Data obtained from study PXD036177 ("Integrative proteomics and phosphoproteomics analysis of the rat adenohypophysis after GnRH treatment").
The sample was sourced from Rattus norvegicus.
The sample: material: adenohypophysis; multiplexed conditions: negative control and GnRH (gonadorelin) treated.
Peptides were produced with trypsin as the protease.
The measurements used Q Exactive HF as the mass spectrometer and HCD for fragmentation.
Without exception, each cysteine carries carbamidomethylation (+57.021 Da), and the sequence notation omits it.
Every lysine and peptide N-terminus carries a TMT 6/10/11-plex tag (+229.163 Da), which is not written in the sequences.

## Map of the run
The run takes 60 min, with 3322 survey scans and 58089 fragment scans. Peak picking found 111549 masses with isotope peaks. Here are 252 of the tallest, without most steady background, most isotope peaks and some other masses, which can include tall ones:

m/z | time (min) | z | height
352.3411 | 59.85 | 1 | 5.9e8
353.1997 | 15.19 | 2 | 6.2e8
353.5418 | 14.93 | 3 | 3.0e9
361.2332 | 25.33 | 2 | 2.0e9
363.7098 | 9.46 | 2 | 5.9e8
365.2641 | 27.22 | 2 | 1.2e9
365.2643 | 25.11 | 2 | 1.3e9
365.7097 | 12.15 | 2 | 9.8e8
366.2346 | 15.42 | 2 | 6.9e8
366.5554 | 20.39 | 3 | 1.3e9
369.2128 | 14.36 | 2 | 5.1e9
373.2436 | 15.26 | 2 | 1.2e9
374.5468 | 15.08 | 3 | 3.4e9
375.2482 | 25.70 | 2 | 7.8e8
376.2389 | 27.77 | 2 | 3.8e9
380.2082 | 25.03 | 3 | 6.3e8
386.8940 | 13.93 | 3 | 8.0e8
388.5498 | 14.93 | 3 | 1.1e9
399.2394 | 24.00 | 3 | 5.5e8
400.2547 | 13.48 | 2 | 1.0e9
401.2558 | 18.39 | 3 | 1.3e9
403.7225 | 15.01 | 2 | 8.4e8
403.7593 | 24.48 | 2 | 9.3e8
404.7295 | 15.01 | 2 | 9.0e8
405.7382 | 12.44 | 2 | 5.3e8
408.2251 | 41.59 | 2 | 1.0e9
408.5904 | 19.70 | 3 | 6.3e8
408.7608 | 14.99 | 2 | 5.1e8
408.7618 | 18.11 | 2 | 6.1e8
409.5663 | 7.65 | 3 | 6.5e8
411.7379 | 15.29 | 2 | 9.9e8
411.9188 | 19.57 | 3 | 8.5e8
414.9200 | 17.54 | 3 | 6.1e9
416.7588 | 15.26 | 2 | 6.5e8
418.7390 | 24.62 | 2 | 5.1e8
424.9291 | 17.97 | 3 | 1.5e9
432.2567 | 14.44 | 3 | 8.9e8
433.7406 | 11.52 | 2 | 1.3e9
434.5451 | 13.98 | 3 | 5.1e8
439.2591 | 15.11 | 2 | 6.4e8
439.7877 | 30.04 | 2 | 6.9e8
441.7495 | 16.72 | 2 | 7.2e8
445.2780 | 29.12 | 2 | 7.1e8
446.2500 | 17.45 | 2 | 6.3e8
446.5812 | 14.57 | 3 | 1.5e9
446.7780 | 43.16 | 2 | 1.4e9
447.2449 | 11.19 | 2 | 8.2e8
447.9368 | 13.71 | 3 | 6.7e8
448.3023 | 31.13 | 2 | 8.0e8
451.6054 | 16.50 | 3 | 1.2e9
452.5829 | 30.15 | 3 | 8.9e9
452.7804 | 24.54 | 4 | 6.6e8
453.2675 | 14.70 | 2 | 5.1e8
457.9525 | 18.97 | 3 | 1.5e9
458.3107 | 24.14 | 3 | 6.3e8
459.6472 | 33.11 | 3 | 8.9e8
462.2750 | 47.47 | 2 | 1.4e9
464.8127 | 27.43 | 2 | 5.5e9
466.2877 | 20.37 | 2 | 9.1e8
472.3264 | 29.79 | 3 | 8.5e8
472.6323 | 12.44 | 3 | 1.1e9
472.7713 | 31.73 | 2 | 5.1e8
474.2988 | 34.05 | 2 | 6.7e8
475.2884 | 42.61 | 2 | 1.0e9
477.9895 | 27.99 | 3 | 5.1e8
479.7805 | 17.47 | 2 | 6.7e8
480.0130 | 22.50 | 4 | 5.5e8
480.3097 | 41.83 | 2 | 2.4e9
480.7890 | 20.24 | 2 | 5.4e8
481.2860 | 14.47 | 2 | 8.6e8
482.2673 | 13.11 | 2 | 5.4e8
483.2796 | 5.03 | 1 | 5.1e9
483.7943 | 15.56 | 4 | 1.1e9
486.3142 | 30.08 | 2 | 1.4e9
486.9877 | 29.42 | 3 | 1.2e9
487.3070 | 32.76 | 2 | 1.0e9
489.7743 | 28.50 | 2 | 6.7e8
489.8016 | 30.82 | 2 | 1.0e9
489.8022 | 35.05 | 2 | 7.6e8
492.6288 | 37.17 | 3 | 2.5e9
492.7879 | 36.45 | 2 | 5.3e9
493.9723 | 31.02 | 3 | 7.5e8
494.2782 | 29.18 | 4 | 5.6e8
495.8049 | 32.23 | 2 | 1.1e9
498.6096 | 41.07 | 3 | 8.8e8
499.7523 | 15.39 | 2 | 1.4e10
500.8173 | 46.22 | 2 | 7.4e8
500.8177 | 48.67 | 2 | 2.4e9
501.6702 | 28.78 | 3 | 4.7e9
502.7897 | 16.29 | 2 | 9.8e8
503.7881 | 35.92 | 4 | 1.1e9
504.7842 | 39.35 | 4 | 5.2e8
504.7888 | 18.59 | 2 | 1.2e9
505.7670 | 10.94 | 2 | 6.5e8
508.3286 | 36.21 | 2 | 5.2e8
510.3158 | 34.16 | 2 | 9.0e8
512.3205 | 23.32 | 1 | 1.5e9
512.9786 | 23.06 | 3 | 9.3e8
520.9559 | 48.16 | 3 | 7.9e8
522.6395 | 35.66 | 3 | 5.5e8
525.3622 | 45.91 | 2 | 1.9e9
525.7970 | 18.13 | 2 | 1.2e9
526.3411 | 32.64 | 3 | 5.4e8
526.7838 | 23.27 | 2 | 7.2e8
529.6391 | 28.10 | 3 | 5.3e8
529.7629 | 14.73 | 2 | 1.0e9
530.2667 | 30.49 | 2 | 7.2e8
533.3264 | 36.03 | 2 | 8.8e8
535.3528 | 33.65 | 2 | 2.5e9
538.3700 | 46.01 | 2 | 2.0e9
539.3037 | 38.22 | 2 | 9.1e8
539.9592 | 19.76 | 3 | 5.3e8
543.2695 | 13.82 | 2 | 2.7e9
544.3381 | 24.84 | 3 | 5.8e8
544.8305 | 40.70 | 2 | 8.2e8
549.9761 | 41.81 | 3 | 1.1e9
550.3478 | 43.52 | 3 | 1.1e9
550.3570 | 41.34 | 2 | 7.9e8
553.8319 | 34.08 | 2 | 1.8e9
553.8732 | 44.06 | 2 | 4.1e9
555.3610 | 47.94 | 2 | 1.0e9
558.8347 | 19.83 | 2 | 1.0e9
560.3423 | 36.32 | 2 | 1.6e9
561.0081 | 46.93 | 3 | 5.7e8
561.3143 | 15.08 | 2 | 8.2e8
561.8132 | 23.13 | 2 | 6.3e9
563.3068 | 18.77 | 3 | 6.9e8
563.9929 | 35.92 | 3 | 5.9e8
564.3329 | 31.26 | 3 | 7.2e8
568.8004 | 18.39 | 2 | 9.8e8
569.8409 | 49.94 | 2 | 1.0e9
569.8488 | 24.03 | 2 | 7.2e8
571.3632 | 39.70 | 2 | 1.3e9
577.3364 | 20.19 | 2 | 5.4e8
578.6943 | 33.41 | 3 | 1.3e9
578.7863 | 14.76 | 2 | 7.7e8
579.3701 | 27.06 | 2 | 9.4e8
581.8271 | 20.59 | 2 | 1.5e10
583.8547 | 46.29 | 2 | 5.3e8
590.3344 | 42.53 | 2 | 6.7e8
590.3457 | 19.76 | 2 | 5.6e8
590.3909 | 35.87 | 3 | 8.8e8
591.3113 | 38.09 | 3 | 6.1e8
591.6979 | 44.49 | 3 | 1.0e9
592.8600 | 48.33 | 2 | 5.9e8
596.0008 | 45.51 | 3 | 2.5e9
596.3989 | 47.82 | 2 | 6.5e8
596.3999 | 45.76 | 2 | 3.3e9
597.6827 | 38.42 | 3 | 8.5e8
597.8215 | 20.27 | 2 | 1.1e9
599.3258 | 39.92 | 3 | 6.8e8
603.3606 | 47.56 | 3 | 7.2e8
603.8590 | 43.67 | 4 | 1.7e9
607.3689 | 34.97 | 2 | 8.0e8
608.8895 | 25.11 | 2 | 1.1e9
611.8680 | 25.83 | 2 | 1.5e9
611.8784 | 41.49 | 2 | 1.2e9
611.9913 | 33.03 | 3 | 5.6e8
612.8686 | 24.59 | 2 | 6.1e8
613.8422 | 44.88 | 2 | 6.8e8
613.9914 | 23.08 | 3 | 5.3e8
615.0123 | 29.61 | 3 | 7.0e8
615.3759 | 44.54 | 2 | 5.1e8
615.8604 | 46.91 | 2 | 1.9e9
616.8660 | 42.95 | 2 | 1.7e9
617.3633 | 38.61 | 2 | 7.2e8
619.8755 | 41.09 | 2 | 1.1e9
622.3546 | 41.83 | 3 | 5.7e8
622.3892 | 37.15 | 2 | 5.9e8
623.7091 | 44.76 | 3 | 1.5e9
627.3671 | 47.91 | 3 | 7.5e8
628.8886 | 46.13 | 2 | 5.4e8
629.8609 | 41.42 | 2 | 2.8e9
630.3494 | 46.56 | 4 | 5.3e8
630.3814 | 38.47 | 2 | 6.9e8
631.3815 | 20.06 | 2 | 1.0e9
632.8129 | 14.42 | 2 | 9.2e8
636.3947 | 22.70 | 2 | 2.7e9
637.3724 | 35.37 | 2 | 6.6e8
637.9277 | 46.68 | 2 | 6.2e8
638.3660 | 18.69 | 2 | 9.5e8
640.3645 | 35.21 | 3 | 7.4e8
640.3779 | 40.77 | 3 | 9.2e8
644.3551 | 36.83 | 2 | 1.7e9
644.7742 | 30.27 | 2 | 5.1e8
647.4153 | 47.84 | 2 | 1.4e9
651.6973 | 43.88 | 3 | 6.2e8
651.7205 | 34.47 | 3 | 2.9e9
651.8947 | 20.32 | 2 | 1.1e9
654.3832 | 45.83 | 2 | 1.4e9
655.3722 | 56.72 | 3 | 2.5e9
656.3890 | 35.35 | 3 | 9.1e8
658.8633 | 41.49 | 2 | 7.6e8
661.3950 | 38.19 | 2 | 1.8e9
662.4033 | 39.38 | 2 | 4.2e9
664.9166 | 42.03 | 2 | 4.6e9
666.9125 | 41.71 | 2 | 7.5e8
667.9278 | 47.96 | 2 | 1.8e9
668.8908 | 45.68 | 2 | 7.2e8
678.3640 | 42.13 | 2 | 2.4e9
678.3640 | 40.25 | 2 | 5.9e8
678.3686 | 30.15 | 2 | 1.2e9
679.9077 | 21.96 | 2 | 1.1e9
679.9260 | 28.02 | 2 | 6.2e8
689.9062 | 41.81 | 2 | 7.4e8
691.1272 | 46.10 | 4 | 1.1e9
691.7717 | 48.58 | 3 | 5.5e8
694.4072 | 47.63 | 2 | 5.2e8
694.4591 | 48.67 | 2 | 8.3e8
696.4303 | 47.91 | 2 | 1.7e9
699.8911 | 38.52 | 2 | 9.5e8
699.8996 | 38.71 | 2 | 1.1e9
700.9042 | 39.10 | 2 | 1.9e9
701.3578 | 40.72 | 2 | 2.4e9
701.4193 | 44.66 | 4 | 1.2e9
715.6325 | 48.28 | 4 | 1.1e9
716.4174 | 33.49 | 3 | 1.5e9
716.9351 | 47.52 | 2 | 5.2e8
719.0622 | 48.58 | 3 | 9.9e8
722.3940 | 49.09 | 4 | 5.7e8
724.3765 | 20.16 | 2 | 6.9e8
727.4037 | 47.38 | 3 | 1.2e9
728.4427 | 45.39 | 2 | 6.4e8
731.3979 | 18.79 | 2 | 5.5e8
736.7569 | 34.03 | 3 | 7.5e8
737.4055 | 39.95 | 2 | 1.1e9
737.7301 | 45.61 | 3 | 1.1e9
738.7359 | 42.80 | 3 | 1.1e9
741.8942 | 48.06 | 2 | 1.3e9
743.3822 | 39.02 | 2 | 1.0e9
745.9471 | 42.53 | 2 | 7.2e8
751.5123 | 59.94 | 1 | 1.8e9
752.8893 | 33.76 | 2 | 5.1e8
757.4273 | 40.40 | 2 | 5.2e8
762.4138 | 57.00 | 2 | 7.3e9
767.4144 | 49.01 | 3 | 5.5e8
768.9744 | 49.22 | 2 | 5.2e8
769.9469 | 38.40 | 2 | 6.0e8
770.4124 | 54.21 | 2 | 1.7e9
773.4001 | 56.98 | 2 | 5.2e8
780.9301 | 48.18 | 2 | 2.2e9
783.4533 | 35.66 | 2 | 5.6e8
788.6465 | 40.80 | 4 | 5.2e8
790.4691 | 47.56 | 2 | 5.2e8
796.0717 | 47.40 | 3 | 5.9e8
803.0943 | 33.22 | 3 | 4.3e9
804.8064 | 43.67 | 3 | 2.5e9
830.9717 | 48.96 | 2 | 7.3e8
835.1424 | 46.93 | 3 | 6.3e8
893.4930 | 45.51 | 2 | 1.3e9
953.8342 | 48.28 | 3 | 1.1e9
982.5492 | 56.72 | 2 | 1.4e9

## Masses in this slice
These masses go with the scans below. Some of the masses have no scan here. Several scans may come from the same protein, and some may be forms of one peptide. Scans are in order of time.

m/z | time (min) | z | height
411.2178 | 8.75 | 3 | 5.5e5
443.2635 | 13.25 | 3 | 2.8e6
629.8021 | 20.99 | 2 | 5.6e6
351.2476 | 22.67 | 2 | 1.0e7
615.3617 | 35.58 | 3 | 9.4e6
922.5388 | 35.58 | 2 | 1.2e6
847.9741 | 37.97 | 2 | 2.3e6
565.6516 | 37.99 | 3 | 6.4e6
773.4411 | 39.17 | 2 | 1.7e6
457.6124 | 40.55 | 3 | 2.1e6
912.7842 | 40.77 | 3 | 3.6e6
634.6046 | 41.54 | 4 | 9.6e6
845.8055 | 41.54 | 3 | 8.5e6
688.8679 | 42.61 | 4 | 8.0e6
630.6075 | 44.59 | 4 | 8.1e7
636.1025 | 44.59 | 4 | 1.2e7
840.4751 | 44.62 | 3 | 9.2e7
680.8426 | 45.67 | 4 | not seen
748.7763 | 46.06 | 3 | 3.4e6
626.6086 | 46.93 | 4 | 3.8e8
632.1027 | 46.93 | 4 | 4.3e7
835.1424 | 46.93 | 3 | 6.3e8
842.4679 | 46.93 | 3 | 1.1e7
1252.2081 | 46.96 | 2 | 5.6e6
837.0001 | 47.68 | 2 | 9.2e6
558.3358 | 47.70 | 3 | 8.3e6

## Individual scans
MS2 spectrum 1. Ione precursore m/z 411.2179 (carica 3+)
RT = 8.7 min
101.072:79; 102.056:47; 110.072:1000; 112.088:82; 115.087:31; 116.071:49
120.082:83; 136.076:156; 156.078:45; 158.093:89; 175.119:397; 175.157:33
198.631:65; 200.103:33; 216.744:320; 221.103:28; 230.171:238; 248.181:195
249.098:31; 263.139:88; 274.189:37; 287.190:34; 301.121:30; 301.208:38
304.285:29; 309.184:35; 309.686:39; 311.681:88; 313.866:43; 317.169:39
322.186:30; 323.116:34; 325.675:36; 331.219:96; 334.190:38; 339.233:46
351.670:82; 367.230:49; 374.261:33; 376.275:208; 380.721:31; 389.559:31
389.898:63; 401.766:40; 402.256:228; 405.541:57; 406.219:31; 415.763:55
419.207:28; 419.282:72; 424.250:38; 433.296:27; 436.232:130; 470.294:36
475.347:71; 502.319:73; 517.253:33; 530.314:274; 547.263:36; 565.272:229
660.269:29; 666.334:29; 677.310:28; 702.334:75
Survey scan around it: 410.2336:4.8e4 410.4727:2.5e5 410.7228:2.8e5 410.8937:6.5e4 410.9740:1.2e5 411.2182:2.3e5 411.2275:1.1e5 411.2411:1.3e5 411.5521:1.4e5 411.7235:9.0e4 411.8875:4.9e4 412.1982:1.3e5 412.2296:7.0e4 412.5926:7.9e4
Best candidate: TAQHENFR
Match confidence: high
Source protein: Ubiquitin carboxyl-terminal hydrolase isozyme L1 (Uchl1, Q00981)
Fragment annotation: 175.119 y1+ +R | 322.186 y2+ +F | 436.232 y3+ +N | 565.272 y4+ +E | 702.334 y5+ +H | 351.670 y5++ | 331.219 b1+ +T | 402.256 b2+ +A | 530.314 b3+ +Q | 334.190 b4++ +H | 158.093 y1-NH3+ | 419.207 y3-NH3+ | 547.263 y4-H2O+ | 325.675 b4-NH3++ | 374.261 a2+ | 502.319 a3+ | 405.541 p-NH3+++ | 200.103 AQ internal | 101.072 immonium Q | 102.056 immonium E | 110.072 immonium H | 112.088 immonium R-NH3 | 120.082 immonium F | 230.171 tag ion

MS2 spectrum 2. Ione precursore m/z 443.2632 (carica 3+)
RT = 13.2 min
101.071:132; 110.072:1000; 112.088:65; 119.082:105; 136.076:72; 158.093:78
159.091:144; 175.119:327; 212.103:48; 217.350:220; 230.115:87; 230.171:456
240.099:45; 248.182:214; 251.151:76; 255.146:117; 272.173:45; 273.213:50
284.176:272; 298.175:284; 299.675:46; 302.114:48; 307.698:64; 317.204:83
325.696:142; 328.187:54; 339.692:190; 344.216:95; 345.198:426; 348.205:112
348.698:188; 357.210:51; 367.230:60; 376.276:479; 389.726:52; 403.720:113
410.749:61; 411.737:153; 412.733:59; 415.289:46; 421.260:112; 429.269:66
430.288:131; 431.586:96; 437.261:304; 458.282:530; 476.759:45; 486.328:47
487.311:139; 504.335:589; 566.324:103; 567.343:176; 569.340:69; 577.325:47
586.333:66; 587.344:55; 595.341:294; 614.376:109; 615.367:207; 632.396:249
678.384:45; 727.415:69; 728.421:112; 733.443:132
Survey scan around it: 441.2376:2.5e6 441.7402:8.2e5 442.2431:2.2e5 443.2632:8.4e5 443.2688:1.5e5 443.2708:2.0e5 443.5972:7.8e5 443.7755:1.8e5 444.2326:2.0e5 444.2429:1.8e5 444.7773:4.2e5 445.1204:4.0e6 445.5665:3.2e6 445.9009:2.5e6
Best candidate: DLHTQQK
Match confidence: high
Source protein: Protein LZIC (Lzic, Q5PQN7)
Fragment annotation: 376.276 y1+ +K | 504.335 y2+ +Q | 632.396 y3+ +Q | 733.443 y4+ +T | 345.198 b1+ +D | 458.282 b2+ +L | 595.341 b3+ +H | 298.175 b3++ | 348.698 b4++ +T | 476.759 b6++ +QQ | 486.328 y2-H2O+ | 487.311 y2-NH3+ | 615.367 y3-NH3+ | 678.384 b4-H2O+ | 339.692 b4-H2O++ | 403.720 b5-H2O++ | 317.204 a1+ | 430.288 a2+ | 567.343 a3+ | 437.261 p-H2O+++ | 212.103 TQ-H2O internal | 230.115 TQ internal | 251.151 LH internal | 101.071 immonium Q | 110.072 immonium H | 230.171 tag ion

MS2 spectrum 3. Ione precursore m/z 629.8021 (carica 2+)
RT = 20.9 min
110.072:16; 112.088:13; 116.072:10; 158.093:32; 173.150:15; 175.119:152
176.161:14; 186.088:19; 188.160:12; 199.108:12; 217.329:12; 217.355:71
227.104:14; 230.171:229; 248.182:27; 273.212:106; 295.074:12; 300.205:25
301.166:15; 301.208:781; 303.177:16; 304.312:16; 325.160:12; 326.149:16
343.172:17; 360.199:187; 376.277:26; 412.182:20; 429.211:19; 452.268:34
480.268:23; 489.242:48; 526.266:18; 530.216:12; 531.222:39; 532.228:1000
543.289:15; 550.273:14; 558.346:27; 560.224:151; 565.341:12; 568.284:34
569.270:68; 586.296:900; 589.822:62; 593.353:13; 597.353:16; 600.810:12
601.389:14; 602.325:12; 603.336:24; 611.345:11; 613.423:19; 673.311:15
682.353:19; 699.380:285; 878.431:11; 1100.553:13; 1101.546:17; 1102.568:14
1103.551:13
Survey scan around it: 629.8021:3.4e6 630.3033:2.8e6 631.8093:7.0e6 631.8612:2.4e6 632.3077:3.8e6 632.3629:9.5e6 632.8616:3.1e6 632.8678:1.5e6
Best candidate: not identified

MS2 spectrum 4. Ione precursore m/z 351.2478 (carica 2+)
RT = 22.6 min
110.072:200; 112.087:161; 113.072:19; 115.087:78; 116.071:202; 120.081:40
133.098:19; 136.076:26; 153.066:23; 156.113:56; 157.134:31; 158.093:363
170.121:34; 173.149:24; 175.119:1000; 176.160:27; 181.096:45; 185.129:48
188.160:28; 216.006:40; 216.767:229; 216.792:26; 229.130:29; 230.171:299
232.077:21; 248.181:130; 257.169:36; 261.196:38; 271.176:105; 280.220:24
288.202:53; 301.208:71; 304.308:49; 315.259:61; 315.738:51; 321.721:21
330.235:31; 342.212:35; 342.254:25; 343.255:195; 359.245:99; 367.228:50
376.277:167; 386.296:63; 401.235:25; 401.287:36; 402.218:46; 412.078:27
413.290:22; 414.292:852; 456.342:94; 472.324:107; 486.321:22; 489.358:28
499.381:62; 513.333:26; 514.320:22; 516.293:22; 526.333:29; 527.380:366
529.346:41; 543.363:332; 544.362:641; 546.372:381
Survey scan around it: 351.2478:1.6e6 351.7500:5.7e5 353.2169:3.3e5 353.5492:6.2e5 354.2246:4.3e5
Best candidate: unidentified

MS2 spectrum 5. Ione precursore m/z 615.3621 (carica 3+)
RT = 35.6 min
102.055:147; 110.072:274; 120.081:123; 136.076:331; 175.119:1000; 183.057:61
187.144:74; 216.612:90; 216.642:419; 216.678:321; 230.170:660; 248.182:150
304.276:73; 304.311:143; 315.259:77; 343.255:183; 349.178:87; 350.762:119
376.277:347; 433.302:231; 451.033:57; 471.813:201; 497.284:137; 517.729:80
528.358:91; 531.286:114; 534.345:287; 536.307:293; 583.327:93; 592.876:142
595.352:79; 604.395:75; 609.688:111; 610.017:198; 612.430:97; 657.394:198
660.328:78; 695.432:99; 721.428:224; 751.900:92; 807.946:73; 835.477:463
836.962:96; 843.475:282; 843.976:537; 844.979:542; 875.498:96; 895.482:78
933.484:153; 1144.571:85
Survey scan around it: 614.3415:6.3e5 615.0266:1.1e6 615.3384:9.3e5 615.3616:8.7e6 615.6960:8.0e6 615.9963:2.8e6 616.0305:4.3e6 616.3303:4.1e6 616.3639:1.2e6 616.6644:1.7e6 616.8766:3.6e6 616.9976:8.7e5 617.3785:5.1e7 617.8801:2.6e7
Best candidate: LKQNLEEQLDR
Match confidence: high
Source protein: Protein LZIC (Lzic, Q5PQN7)
Fragment annotation: 175.119 y1+ +R | 531.286 y4+ +QLD | 660.328 y5+ +E | 1144.571 y9+ | 343.255 b1+ +L | 350.762 b2++ +K | 471.813 b4++ +QN | 528.358 b5++ +L | 592.876 b6++ +E | 657.394 b7++ +E | 721.428 b8++ +Q | 835.477 b10++ +LD | 315.259 a1+ | 609.688 p-NH3+++ | 102.055 immonium E | 230.170 tag ion | 610.017 p-NH3+++ 13C

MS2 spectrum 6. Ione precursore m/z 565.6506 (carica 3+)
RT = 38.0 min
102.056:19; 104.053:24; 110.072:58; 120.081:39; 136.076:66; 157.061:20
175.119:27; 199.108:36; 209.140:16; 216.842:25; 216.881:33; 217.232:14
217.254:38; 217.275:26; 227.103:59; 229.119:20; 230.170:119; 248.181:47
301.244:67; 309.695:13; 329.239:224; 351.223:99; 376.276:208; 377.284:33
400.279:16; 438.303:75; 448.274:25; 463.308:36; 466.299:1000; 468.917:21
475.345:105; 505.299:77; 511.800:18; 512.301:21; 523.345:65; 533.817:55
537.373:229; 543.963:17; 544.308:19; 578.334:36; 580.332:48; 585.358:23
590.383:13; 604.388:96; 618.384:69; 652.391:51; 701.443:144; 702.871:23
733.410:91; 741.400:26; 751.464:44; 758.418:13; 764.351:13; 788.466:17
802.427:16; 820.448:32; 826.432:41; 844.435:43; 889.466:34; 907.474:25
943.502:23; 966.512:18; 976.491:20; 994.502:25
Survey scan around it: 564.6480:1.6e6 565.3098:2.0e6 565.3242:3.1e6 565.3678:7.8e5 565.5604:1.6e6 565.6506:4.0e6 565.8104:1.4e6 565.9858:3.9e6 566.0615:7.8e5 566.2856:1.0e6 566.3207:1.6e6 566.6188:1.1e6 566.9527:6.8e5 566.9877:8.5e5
Best candidate: FAGIDSSSPEVK
Match confidence: high
Source protein: Poly(rC) binding protein 1 (Pcbp1, A0A8I6AH91)
Fragment annotation: 376.276 y1+ +K | 475.345 y2+ +V | 604.388 y3+ +E | 701.443 y4+ +P | 351.223 y4++ | 788.466 y5+ +S | 448.274 b2+ +FA | 505.299 b3+ +G | 618.384 b4+ +I | 733.410 b5+ +D | 820.448 b6+ +S | 907.474 b7+ +S | 994.502 b8+ +S | 802.427 b6-H2O+ | 889.466 b7-H2O+ | 976.491 b8-H2O+ | 590.383 a4+ | 966.512 a8+ | 102.056 immonium E | 120.081 immonium F | 230.170 tag ion

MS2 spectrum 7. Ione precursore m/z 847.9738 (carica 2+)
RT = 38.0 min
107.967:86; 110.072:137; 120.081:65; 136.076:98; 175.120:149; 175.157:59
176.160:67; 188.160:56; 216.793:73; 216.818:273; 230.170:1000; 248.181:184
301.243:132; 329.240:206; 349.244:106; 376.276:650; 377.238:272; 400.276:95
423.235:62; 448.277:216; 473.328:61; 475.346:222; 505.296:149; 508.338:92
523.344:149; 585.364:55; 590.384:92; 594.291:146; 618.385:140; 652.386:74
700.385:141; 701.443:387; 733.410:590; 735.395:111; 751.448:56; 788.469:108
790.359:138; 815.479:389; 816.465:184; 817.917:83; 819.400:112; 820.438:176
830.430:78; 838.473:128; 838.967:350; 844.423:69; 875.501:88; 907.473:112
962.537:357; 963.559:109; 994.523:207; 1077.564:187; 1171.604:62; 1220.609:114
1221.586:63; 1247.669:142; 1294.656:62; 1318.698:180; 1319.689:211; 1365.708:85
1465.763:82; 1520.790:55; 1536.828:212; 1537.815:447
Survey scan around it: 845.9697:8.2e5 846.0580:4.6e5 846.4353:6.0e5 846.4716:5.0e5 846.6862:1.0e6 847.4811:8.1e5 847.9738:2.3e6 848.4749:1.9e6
The same neutral mass as scan 6, at another charge and at about the same time. The peaks in common include scan 6's b5+, b6+, b7+, b8+, y1+, y2+, y4+ and y5+.
Best candidate: FAGIDSSSPEVK
Match confidence: high
Source protein: Poly(rC) binding protein 1 (Pcbp1, A0A8I6AH91)
Fragment annotation: 376.276 y1+ +K | 475.346 y2+ +V | 701.443 y4+ +PE | 788.469 y5+ +S | 875.501 y6+ +S | 962.537 y7+ +S | 1077.564 y8+ +D | 1247.669 y10+ +GI | 1318.698 y11+ +A | 377.238 b1+ +F | 448.277 b2+ +A | 505.296 b3+ +G | 618.385 b4+ +I | 733.410 b5+ +D | 820.438 b6+ +S | 907.473 b7+ +S | 994.523 b8+ +S | 1220.609 b10+ +PE | 1319.689 b11+ +V | 349.244 a1+ | 590.384 a4+ | 838.967 p-H2O++ | 120.081 immonium F | 230.170 tag ion

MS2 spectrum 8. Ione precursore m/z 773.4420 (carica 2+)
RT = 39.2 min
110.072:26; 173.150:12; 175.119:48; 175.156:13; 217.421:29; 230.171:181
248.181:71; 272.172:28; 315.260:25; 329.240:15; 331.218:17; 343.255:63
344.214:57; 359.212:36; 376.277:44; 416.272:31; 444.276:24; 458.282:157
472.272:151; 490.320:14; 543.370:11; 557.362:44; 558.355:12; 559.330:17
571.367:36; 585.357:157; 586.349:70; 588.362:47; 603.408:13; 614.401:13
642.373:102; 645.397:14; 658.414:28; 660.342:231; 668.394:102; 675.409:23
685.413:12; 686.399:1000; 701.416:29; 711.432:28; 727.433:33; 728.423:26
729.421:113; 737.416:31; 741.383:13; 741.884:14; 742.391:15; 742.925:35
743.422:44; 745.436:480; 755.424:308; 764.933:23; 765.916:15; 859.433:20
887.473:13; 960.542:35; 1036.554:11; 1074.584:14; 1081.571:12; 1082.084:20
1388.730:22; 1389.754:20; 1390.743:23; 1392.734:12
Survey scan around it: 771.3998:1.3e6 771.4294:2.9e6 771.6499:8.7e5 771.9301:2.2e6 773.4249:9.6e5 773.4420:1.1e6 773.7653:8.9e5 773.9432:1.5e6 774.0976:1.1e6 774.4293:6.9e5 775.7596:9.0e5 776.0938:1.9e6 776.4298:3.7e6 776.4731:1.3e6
Best candidate: EINPEMLNK
Match confidence: fairly high
Source protein: Ubiquitin carboxyl-terminal hydrolase isozyme L1 (Uchl1, Q00981)
Fragment annotation: 376.277 y1+ +K | 490.320 y2+ +N | 603.408 y3+ +L | 960.542 y6+ +PEM | 1074.584 y7+ +N | 359.212 b1+ +E | 331.218 a1+ | 764.933 p-NH3++ | 230.171 tag ion

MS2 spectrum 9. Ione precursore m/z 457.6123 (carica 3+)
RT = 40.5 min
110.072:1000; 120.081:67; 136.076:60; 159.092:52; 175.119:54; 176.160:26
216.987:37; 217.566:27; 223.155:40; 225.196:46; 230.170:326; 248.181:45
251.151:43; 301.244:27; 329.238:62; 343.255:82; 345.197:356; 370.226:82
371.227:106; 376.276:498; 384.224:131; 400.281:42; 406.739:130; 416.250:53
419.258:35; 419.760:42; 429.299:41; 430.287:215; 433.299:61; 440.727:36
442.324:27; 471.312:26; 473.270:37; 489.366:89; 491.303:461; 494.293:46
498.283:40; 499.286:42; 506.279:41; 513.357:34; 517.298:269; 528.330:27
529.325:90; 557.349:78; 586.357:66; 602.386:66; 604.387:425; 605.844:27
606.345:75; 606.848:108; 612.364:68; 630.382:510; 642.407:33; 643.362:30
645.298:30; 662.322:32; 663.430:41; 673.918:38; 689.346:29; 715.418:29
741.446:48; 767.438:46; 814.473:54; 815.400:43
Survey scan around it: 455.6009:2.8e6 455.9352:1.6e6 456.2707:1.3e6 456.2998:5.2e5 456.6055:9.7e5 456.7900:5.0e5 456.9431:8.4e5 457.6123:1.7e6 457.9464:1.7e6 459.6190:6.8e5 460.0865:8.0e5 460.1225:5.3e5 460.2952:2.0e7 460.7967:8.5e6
Best candidate: WTLHLDK
Match confidence: high
Source protein: Receptor (chemosensory) transporter protein 4 (Rtp4, A0ABK0KWB4)
Fragment annotation: 376.276 y1+ +K | 491.303 y2+ +D | 604.387 y3+ +L | 741.446 y4+ +H | 371.227 y4++ | 416.250 b1+ +W | 517.298 b2+ +T | 630.382 b3+ +L | 767.438 b4+ +H | 384.224 b4++ | 498.283 b6++ +LD | 419.258 y5-NH3++ | 499.286 b2-H2O+ | 602.386 a3+ | 223.155 LH-CO internal | 251.151 LH internal | 110.072 immonium H | 159.092 immonium W | 230.170 tag ion

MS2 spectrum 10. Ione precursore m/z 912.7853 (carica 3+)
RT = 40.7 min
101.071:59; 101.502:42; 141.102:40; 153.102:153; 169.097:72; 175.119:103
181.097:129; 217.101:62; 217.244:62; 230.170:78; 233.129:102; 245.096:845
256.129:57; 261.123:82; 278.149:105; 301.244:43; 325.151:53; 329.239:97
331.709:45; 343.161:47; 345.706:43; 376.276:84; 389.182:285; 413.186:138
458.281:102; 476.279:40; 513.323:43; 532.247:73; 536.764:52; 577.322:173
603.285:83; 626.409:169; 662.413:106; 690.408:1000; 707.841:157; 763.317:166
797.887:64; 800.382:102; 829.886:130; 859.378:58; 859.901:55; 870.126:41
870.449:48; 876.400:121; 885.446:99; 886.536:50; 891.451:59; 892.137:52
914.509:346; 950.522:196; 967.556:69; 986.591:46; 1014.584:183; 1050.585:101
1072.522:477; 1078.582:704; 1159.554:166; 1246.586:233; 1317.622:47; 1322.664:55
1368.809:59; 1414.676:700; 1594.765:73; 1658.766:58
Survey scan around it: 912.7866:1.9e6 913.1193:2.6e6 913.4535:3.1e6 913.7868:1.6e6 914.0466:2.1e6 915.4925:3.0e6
Best candidate: VM(ox)TIPYQPM(ox)PASSPVICAGGQDR
Match confidence: high
Source protein: Poly(rC) binding protein 1 (Pcbp1, A0A8I6AH91)
Fragment annotation: 175.119 y1+ +R | 532.247 y5+ | 603.285 y6+ +A | 763.317 y7+ +C | 876.400 y8+ +I | 1072.522 y10+ +PV | 536.764 y10++ | 1159.554 y11+ +S | 1246.586 y12+ +S | 1317.622 y13+ +A | 1414.676 y14+ +P | 707.841 y14++ | 1658.766 y16+ +PM(ox) | 829.886 y16++ | 329.239 b1+ +V | 476.279 b2+ +M(ox) | 577.322 b3+ +T | 690.408 b4+ +I | 950.522 b6+ +PY | 1078.582 b7+ +Q | 1322.664 b9+ +PM(ox) | 859.378 y8-NH3+ | 1594.765 y16-CH4SO+ | 797.887 y16-CH4SO++ | 513.323 b3-CH4SO+ | 626.409 b4-CH4SO+ | 1014.584 b7-CH4SO+ | 301.244 a1+ | 662.413 a4+ | 1050.585 a7+ | 891.451 p-CH4SO+++ | 141.102 PA-CO internal | 169.097 PA internal | 217.101 PM(ox)-CO internal | 233.129 PY-CO internal | 245.096 PM(ox) internal | 256.129 PAS internal | 261.123 PY internal | 343.161 PASS internal | 389.182 PYQ internal | 413.186 PM(ox)PA internal | 101.071 immonium Q | 230.170 tag ion

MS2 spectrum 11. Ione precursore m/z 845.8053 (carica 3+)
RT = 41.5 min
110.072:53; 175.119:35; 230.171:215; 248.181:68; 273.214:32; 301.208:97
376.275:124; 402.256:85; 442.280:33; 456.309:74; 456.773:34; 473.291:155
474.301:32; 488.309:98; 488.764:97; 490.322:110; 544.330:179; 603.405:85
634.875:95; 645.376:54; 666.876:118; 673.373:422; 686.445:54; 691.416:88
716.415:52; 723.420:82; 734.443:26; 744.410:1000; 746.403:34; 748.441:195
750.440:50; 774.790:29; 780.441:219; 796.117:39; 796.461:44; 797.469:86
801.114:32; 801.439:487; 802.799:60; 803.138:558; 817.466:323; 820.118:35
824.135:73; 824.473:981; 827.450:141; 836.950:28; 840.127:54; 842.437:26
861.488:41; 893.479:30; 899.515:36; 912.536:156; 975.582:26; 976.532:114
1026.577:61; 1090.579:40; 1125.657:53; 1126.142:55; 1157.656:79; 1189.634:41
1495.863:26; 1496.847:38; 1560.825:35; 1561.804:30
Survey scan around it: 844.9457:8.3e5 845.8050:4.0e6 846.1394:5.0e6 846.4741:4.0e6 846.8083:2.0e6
Relative to scan 8, the neutral mass is about 989.52 Da heavier. Shared peaks include scan 8's y1+, y2+ and y3+.
Best candidate: M(ox)QLKPMEINPEM(ox)LNK
Match confidence: high
Source protein: Ubiquitin carboxyl-terminal hydrolase isozyme L1 (Uchl1, Q00981)
Fragment annotation: 376.275 y1+ +K | 490.322 y2+ +N | 603.405 y3+ +L | 750.440 y4+ +M(ox) | 976.532 y6+ +PE | 488.764 y6++ | 1090.579 y7+ +N | 488.309 b4++ | 666.876 b7++ +PME | 723.420 b8++ +I | 780.441 b9++ +N | 893.479 b11++ +PE | 473.291 y2-NH3+ | 686.445 y4-CH4SO+ | 912.536 y6-CH4SO+ | 456.773 y6-CH4SO++ | 1026.577 y7-CH4SO+ | 824.473 p-CH4SO+++ | 840.127 p-NH3+++ | 230.171 tag ion

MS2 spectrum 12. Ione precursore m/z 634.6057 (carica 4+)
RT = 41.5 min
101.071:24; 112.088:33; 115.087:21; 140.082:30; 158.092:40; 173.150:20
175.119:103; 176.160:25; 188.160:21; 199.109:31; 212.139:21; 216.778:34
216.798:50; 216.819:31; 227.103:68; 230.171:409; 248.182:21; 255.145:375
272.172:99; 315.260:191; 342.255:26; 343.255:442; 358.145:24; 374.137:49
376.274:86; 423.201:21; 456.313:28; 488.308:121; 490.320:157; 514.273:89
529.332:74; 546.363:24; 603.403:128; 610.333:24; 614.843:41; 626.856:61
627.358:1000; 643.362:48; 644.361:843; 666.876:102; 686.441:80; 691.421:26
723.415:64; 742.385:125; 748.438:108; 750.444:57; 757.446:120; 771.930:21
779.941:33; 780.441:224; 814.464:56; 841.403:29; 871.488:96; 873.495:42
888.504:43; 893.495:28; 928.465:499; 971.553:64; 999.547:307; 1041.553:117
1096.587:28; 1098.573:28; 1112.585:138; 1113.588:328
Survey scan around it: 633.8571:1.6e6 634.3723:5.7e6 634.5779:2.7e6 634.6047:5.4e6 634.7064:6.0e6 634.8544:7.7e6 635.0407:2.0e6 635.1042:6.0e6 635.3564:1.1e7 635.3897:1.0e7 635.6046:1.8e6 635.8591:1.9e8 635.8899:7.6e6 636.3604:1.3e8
Same neutral mass as scan 11, at another charge and at about the same time. Recurring here: scan 11's b7++, b8++, b9++, b11++, y1+, y2+, y3+ and y4+.
Best candidate: M(ox)QLKPMEINPEM(ox)LNK
Match confidence: fairly high
Source protein: Ubiquitin carboxyl-terminal hydrolase isozyme L1 (Uchl1, Q00981)
Fragment annotation: 376.274 y1+ +K | 490.320 y2+ +N | 603.403 y3+ +L | 750.444 y4+ +M(ox) | 488.308 b4++ | 666.876 b7++ +PME | 723.415 b8++ +I | 780.441 b9++ +N | 893.495 b11++ +PE | 686.441 y4-CH4SO+ | 771.930 b9-NH3++ | 101.071 immonium Q | 230.171 tag ion

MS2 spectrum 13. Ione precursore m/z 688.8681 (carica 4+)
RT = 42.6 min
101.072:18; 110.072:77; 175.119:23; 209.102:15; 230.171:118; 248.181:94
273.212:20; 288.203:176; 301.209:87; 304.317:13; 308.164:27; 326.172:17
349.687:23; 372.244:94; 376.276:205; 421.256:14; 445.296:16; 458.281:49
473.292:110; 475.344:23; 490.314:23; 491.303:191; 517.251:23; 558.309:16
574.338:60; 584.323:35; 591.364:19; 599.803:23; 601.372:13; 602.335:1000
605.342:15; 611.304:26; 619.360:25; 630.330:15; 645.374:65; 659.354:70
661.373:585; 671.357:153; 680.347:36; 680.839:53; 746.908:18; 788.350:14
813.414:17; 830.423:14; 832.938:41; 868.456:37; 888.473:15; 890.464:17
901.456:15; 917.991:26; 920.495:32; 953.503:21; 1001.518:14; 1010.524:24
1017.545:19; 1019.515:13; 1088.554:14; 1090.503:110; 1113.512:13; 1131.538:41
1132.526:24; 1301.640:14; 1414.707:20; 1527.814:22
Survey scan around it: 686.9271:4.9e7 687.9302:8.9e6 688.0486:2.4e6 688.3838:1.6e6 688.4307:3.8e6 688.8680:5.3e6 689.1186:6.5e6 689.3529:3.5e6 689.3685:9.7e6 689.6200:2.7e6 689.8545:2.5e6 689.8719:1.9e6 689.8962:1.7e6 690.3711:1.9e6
Best candidate: QTIGN(-nh3)SCGTIGLIHAVANNQDK
Match confidence: low
Other candidates: Q(-nh3)TIGNSCGTIGLIHAVANNQDK (very low)
Source protein: Ubiquitin carboxyl-terminal hydrolase isozyme L1 (Uchl1, Q00981), if the peptide is right
Fragment annotation (first sequence): 376.276 y1+ +K | 491.303 y2+ +D | 619.360 y3+ +Q | 1017.545 y7+ | 1131.538 b9+ | 1301.640 b11+ +IG | 1414.707 b12+ +L | 1527.814 b13+ +I | 832.938 b14++ +H | 868.456 b15++ +A | 917.991 b16++ +V | 953.503 b17++ +A | 1010.524 b18++ +N | 473.292 y2-H2O+ | 602.335 y3-NH3+ | 830.423 y5-NH3+ | 901.456 y6-NH3+ | 1113.512 b9-H2O+ | 1001.518 b18-H2O++ | 209.102 HA internal | 421.256 GLIH internal | 101.072 immonium Q | 110.072 immonium H | 230.171 tag ion

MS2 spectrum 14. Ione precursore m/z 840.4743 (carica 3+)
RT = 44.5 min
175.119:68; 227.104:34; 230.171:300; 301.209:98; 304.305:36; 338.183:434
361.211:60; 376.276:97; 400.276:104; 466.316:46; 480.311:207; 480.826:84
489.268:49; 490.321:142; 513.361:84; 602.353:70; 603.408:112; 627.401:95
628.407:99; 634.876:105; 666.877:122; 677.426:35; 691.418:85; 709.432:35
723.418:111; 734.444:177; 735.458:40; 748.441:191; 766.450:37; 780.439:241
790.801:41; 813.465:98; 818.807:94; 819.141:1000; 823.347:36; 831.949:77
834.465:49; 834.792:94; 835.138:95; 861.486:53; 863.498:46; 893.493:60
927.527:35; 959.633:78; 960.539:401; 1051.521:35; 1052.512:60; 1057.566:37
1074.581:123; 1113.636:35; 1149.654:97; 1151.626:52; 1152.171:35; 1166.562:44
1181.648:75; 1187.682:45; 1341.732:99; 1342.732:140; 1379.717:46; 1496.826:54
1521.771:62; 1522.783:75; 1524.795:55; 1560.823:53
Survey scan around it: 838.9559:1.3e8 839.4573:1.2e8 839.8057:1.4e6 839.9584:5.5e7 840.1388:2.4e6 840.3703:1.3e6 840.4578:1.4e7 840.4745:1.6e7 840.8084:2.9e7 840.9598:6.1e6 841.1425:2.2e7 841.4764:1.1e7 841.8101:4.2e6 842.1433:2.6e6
Against scan 12, this peptide measures about 15.99 Da lighter. The peaks in common include that scan's b7++, b8++, b9++, b11++, y1+, y2+ and y3+. Shifted by that mass, divided by the ion's charge: that scan's b4++ to 480.311, y4+ to 734.444.
Best candidate: MQLKPM(ox)EINPEMLNK
Match confidence: high
Source protein: Ubiquitin carboxyl-terminal hydrolase isozyme L1 (Uchl1, Q00981)
Fragment annotation: 376.276 y1+ +K | 490.321 y2+ +N | 603.408 y3+ +L | 734.444 y4+ +M | 863.498 y5+ +E | 960.539 y6+ +P | 1074.581 y7+ +N | 1187.682 y8+ +I | 1560.823 y11+ +PM(ox)E | 361.211 b1+ +M | 489.268 b2+ +Q | 602.353 b3+ +L | 480.311 b4++ +K | 666.877 b7++ +PM(ox)E | 723.418 b8++ +I | 780.439 b9++ +N | 893.493 b11++ +PE | 1057.566 y7-NH3+ | 819.141 p-CH4SO+++ | 834.465 p-H2O+++ | 834.792 p-NH3+++ | 230.171 tag ion

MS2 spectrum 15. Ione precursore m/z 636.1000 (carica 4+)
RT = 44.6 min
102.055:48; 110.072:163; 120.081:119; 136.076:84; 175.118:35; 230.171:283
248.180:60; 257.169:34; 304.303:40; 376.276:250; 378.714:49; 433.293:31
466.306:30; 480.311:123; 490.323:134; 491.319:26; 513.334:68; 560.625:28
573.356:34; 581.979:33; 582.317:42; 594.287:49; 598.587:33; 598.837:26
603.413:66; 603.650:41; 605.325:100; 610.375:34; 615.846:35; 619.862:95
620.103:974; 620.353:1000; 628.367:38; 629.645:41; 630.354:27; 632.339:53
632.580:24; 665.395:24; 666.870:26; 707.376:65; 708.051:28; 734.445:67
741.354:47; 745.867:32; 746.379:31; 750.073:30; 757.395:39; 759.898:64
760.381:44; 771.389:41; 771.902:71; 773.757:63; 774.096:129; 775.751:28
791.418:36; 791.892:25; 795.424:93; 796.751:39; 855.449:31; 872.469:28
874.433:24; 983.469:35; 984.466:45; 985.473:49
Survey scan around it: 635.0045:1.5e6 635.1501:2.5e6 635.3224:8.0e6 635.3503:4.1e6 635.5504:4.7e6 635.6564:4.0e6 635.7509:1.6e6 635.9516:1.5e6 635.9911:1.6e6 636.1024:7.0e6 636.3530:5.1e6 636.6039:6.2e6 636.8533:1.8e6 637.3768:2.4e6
Best candidate: MQLKPM(ox)EINPEMLNK and a sodium ion in place of a proton (+21.982 Da), position not fixed by the fragments
Match confidence: very low
Other candidates: MQLKP(ox)MEINPEMLNK and a sodium ion in place of a proton (+21.982 Da), position not fixed by the fragments (very low)
Source protein: Ubiquitin carboxyl-terminal hydrolase isozyme L1 (Uchl1, Q00981), if the peptide is right
Fragment annotation (first sequence): 376.276 y1+ +K | 490.323 y2+ +N | 603.413 y3+ +L | 734.445 y4+ +M | 605.325 y8++ | 791.892 y11++ +PM(ox)E | 480.311 b4++ | 666.870 b7++ +PM(ox)E | 759.898 y11-CH4SO++ | 620.103 p-CH4SO++++ | 102.055 immonium E | 230.171 tag ion | 620.353 p-CH4SO++++ 13C

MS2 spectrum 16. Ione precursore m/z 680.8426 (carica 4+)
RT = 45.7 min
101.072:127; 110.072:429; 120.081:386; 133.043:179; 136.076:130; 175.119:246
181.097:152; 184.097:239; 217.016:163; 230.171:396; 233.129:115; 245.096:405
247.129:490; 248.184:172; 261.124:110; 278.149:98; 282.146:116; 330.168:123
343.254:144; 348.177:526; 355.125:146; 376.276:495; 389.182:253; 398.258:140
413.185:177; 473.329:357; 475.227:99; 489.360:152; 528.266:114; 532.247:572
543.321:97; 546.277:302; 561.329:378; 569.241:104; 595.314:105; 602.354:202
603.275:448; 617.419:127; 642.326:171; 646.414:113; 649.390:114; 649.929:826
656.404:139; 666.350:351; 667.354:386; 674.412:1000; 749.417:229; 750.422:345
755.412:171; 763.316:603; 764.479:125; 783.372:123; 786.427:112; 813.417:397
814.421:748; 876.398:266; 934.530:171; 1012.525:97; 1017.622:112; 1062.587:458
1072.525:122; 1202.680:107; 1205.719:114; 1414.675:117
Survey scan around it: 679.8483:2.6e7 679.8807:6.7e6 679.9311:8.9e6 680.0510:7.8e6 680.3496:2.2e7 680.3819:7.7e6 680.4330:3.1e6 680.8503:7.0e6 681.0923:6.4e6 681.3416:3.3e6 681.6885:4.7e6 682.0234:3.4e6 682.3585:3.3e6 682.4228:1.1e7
Against scan 10, this peptide measures about 15.99 Da lighter. The peaks in common include scan 10's y1+, y5+, y7+, y8+, y10+ and y14+. Shifted by that mass: that scan's b3+ to 561.329, b4+ to 674.412, b6+ to 934.530, b7+ to 1062.587.
Best candidate: VMTIPYQPM(ox)PASSPVICAGGQDR
Match confidence: high
Source protein: Poly(rC) binding protein 1 (Pcbp1, A0A8I6AH91)
Fragment annotation: 175.119 y1+ +R | 475.227 y4+ +GQD | 532.247 y5+ +G | 763.316 y7+ +CA | 876.398 y8+ +I | 1072.525 y10+ +PV | 1414.675 y14+ | 561.329 b3+ +VMT | 674.412 b4+ +I | 934.530 b6+ +PY | 1062.587 b7+ +Q | 543.321 b3-H2O+ | 656.404 b4-H2O+ | 646.414 a4+ | 389.182 PYQ internal | 413.185 PM(ox)PA internal | 101.072 immonium Q | 133.043 immonium C(cam) | 136.076 immonium Y | 230.171 tag ion

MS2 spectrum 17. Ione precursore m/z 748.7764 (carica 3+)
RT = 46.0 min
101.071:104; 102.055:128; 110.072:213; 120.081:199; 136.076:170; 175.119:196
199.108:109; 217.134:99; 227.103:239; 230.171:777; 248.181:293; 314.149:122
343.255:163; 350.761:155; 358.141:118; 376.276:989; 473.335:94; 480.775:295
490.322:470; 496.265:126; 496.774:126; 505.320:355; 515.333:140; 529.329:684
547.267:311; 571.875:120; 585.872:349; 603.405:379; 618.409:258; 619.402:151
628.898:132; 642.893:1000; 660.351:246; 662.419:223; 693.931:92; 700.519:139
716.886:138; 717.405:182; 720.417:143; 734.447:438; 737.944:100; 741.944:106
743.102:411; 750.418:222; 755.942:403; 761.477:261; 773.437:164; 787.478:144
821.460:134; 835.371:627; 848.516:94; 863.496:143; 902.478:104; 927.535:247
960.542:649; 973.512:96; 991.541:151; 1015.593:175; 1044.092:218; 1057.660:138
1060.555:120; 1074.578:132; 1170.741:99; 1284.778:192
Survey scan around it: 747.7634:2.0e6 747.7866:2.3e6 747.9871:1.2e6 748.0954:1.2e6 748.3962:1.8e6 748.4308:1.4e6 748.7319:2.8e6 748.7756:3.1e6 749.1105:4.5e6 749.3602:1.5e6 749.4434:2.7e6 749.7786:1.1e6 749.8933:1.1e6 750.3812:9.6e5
Against scan 8, the neutral mass is about 698.44 Da heavier. The peaks in common include scan 8's y1+, y2+, y3+, y6+ and y7+. Moved by the same mass: scan 8's b1+ to 1057.660 (b5+ here).
Best candidate: LKPMEINPEMLNK
Match confidence: high
Source protein: Ubiquitin carboxyl-terminal hydrolase isozyme L1 (Uchl1, Q00981)
Fragment annotation: 376.276 y1+ +K | 490.322 y2+ +N | 603.405 y3+ +L | 734.447 y4+ +M | 863.496 y5+ +E | 960.542 y6+ +P | 480.775 y6++ | 1074.578 y7+ +N | 343.255 b1+ +L | 700.519 b2+ +K | 350.761 b2++ | 1057.660 b5+ +PME | 529.329 b5++ | 1170.741 b6+ +I | 585.872 b6++ | 1284.778 b7+ +N | 642.893 b7++ | 755.942 b9++ +PE | 821.460 b10++ +M | 743.102 p-NH3+++ | 199.108 PE-CO internal | 227.103 PE internal | 102.055 immonium E | 230.171 tag ion

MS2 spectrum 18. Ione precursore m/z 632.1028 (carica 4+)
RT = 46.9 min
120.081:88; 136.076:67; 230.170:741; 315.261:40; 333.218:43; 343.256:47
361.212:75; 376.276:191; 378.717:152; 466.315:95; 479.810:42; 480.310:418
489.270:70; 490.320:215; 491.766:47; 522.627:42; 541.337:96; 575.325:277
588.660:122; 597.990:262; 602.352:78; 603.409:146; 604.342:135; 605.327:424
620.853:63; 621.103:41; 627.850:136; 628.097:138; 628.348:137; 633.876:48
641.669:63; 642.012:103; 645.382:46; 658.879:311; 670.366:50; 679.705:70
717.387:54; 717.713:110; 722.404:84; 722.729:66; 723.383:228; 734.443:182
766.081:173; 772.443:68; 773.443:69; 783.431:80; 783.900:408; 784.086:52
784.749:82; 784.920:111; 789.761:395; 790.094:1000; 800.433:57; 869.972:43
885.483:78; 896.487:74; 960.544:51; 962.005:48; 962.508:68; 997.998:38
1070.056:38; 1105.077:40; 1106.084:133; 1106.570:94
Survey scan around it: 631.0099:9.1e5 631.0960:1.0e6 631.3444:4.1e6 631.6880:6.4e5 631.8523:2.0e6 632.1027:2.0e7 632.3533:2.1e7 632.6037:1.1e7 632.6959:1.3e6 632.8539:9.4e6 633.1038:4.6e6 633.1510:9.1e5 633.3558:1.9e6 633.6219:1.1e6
Against scan 14, the neutral mass is about 5.98 Da heavier. Shared peaks include scan 14's b1+, b2+, b3+, b4++, y1+, y2+, y3+ and y4+. Moved by the same mass, divided by the ion's charge: scan 14's b11++ to 896.487.
Best candidate: MQLKPMEINPEMLNK + a sodium ion in place of a proton (+21.982 Da) (site open)
Match confidence: fairly high
Source protein: Ubiquitin carboxyl-terminal hydrolase isozyme L1 (Uchl1, Q00981)
Fragment annotation: 376.276 y1+ +K | 490.320 y2+ +N | 603.409 y3+ +L | 734.443 y4+ +M | 885.483 y5+ +E(na) | 491.766 y6++ +P | 605.327 y8++ +IN | 783.900 y11++ +PME | 962.508 y12++ +K | 642.012 y12+++ | 679.705 y13+++ +L | 722.404 y14+++ +Q | 361.212 b1+ +M | 489.270 b2+ +Q | 602.352 b3+ +L | 480.310 b4++ +K | 658.879 b7++ +PME | 772.443 b9++ +IN | 896.487 b11++ +PE(na) | 962.005 b12++ +M | 333.218 a1+ | 627.850 p-NH3++++ | 230.170 tag ion | 628.097 p-NH3++++ 13C | 628.348 p-NH3++++ 13C2

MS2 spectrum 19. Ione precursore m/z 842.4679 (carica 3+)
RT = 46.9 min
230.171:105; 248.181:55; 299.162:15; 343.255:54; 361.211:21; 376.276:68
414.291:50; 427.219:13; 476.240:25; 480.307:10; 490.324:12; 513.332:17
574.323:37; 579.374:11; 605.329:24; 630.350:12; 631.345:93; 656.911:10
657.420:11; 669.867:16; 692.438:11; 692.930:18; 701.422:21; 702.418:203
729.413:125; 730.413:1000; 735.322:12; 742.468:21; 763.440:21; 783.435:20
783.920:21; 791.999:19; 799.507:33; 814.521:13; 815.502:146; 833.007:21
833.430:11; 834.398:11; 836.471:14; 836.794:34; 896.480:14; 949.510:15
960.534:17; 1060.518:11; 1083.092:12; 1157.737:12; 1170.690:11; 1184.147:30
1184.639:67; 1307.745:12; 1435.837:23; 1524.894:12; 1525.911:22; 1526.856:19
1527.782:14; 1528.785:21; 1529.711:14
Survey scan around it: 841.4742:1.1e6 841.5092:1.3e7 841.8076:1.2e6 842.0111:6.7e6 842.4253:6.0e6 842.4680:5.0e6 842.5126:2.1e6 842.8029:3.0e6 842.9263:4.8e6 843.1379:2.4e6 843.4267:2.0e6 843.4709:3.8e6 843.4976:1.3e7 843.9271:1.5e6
Best candidate: MQLKPMEINPEMLNK and a sodium ion in place of a proton (+21.982 Da), position not fixed by the fragments
Match confidence: low
Source protein: Ubiquitin carboxyl-terminal hydrolase isozyme L1 (Uchl1, Q00981), if the peptide is right
Fragment annotation: 376.276 y1+ +K | 490.324 y2+ +N | 960.534 y6+ | 1083.092 y14++ | 361.211 b1+ +M | 480.307 b4++ +QLK | 669.867 b7++ +PME(na) | 783.435 b9++ +IN | 896.480 b11++ +PE | 1170.690 b6-NH3+ | 836.471 p-H2O+++ | 836.794 p-NH3+++ | 230.171 tag ion

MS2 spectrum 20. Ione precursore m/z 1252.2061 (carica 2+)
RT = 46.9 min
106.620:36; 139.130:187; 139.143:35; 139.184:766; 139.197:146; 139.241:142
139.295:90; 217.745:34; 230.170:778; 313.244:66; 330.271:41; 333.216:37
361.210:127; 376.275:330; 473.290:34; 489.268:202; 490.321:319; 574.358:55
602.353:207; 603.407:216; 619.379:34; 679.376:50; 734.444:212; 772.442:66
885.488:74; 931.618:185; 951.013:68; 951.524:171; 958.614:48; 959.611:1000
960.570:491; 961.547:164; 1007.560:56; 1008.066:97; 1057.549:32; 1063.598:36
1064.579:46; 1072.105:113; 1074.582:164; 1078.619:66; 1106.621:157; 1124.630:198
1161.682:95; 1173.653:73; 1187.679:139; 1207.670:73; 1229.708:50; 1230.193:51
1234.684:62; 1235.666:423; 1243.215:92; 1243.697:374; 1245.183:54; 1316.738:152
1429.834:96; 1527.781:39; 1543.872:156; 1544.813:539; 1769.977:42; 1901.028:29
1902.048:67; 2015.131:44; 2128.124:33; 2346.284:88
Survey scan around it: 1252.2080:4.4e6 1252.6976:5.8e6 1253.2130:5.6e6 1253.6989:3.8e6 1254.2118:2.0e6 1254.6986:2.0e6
Against scan 14, this peptide measures about 16.00 Da lighter. Shared peaks include that scan's b2+, b3+, y1+, y2+, y3+, y4+, y7+ and y8+. Shifted by that mass, divided by the ion's charge: scan 14's b9++ to 772.442, b11++ to 885.488, y11+ to 1544.813.
Best candidate: MQLKPMEINPEMLNK
Match confidence: high
Source protein: Ubiquitin carboxyl-terminal hydrolase isozyme L1 (Uchl1, Q00981)
Fragment annotation: 376.275 y1+ +K | 490.321 y2+ +N | 603.407 y3+ +L | 734.444 y4+ +M | 1074.582 y7+ +NPE | 1187.679 y8+ +I | 1544.813 y11+ +PME | 1902.048 y12+ +K | 951.524 y12++ | 2015.131 y13+ +L | 1008.066 y13++ | 1072.105 y14++ +Q | 361.210 b1+ +M | 489.268 b2+ +Q | 602.353 b3+ +L | 959.611 b4+ +K | 1316.738 b7+ +PME | 1429.834 b8+ +I | 1543.872 b9+ +N | 772.442 b9++ | 1769.977 b11+ +PE | 885.488 b11++ | 1901.028 b12+ +M | 951.013 b12++ | 1007.560 b13++ +L | 2128.124 b14+ +N | 1064.579 b14++ | 473.290 y2-NH3+ | 1057.549 y7-NH3+ | 1527.781 y11-NH3+ | 1063.598 y14-NH3++ | 333.216 a1+ | 574.358 a3+ | 931.618 a4+ | 1243.215 p-H2O++ | 1243.697 p-NH3++ | 230.170 tag ion

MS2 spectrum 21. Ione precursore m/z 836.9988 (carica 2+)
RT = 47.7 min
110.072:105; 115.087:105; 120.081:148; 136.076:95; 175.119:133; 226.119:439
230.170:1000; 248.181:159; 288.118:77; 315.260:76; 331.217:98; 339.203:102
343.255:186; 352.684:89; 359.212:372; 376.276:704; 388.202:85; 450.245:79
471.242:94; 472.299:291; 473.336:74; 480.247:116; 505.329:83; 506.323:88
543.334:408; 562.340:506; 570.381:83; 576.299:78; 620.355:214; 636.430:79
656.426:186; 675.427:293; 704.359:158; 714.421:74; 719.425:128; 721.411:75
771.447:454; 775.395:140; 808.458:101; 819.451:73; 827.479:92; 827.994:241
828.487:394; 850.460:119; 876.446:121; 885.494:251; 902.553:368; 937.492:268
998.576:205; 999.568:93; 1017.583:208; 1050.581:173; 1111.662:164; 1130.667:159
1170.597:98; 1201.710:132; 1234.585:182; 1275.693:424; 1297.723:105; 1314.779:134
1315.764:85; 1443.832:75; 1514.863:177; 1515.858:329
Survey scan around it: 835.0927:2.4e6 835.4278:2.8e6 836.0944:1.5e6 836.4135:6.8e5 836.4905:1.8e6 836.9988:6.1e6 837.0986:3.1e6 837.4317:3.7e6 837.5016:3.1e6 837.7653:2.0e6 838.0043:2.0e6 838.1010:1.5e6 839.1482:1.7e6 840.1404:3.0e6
Best candidate: ELAIDNIIGEK
Match confidence: high
Source protein: GRAM domain containing 1B (Gramd1b, A0ABK0LIC7)
Fragment annotation: 376.276 y1+ +K | 562.340 y3+ +GE | 675.427 y4+ +I | 902.553 y6+ +NI | 1017.583 y7+ +D | 1130.667 y8+ +I | 1201.710 y9+ +A | 1314.779 y10+ +L | 359.212 b1+ +E | 472.299 b2+ +L | 543.334 b3+ +A | 656.426 b4+ +I | 771.447 b5+ +D | 885.494 b6+ +N | 998.576 b7+ +I | 1111.662 b8+ +I | 1297.723 b10+ +GE | 999.568 y7-H2O+ | 331.217 a1+ | 827.994 p-H2O++ | 828.487 p-NH3++ | 230.170 tag ion
Probable second peptide in the scan: M(ox)QAQATTEGAPQLSMVGLFQR (3+, m/z 837.10): 175.119 y1+ | 450.245 y3+ | 576.299 b3+ | 620.355 y5+ | 704.359 b4+ | 719.425 y6+ | 850.460 y7+ | 876.446 b6+ | 937.492 y8+ | 1050.581 y9+ | 1275.693 y11+

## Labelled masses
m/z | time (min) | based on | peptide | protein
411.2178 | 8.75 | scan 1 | TAQHENFR | Uchl1
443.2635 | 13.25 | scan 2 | DLHTQQK | Lzic
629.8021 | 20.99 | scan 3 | not assigned | -
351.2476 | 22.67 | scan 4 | not assigned | -
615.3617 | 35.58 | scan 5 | LKQNLEEQLDR | Lzic
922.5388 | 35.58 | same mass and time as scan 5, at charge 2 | LKQNLEEQLDR | Lzic
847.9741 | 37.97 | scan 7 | FAGIDSSSPEVK | Pcbp1
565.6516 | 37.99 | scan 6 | FAGIDSSSPEVK | Pcbp1
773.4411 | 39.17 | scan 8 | EINPEMLNK | Uchl1
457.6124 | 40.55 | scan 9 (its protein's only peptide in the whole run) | WTLHLDK | Rtp4 (rests on one peptide)
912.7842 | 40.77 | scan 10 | VM(ox)TIPYQPM(ox)PASSPVICAGGQDR | Pcbp1
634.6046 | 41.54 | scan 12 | M(ox)QLKPMEINPEM(ox)LNK | Uchl1
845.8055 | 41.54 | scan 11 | M(ox)QLKPMEINPEM(ox)LNK | Uchl1
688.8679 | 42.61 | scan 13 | QTIGN(-nh3)SCGTIGLIHAVANNQDK (only a guess) | Uchl1, if the peptide is right
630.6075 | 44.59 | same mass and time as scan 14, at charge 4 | MQLKPM(ox)EINPEMLNK | Uchl1
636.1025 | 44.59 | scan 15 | MQLKPM(ox)EINPEMLNK with a sodium ion in place of a proton (+21.982 Da) (unlocalised) (only a guess) | Uchl1, if the peptide is right
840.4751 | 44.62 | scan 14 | MQLKPM(ox)EINPEMLNK | Uchl1
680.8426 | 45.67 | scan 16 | VMTIPYQPM(ox)PASSPVICAGGQDR | Pcbp1
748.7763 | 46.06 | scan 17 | LKPMEINPEMLNK | Uchl1
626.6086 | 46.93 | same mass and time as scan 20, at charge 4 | MQLKPMEINPEMLNK | Uchl1
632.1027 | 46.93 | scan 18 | MQLKPMEINPEMLNK and a sodium ion in place of a proton (+21.982 Da), position not fixed by the fragments | Uchl1
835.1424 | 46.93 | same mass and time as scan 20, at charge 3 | MQLKPMEINPEMLNK | Uchl1
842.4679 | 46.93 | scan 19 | MQLKPMEINPEMLNK, carrying a sodium ion in place of a proton (+21.982 Da) at an undetermined site (only a guess) | Uchl1, if the peptide is right
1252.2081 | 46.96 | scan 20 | MQLKPMEINPEMLNK | Uchl1
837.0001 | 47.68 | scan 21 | ELAIDNIIGEK | Gramd1b
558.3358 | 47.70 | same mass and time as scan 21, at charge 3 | ELAIDNIIGEK | Gramd1b

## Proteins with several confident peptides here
- Scans 1, 8, 11, 12, 14, 17, 18 and 20: 4 peptides of Ubiquitin carboxyl-terminal hydrolase isozyme L1 (Uchl1, Q00981). These scans cover residues 1-15 and 56-63 of its 223 residues. Scans 13, 15 and 19 may belong here too.
- Scans 2 and 5: 2 peptides of Protein LZIC (Lzic, Q5PQN7). These scans cover residues 12-22 and 125-131 of its 190 residues.
- Scans 6, 7, 10 and 16: 2 peptides of Poly(rC) binding protein 1 (Pcbp1, A0A8I6AH91). These scans cover residues 178-200 and 257-268 of its 356 residues.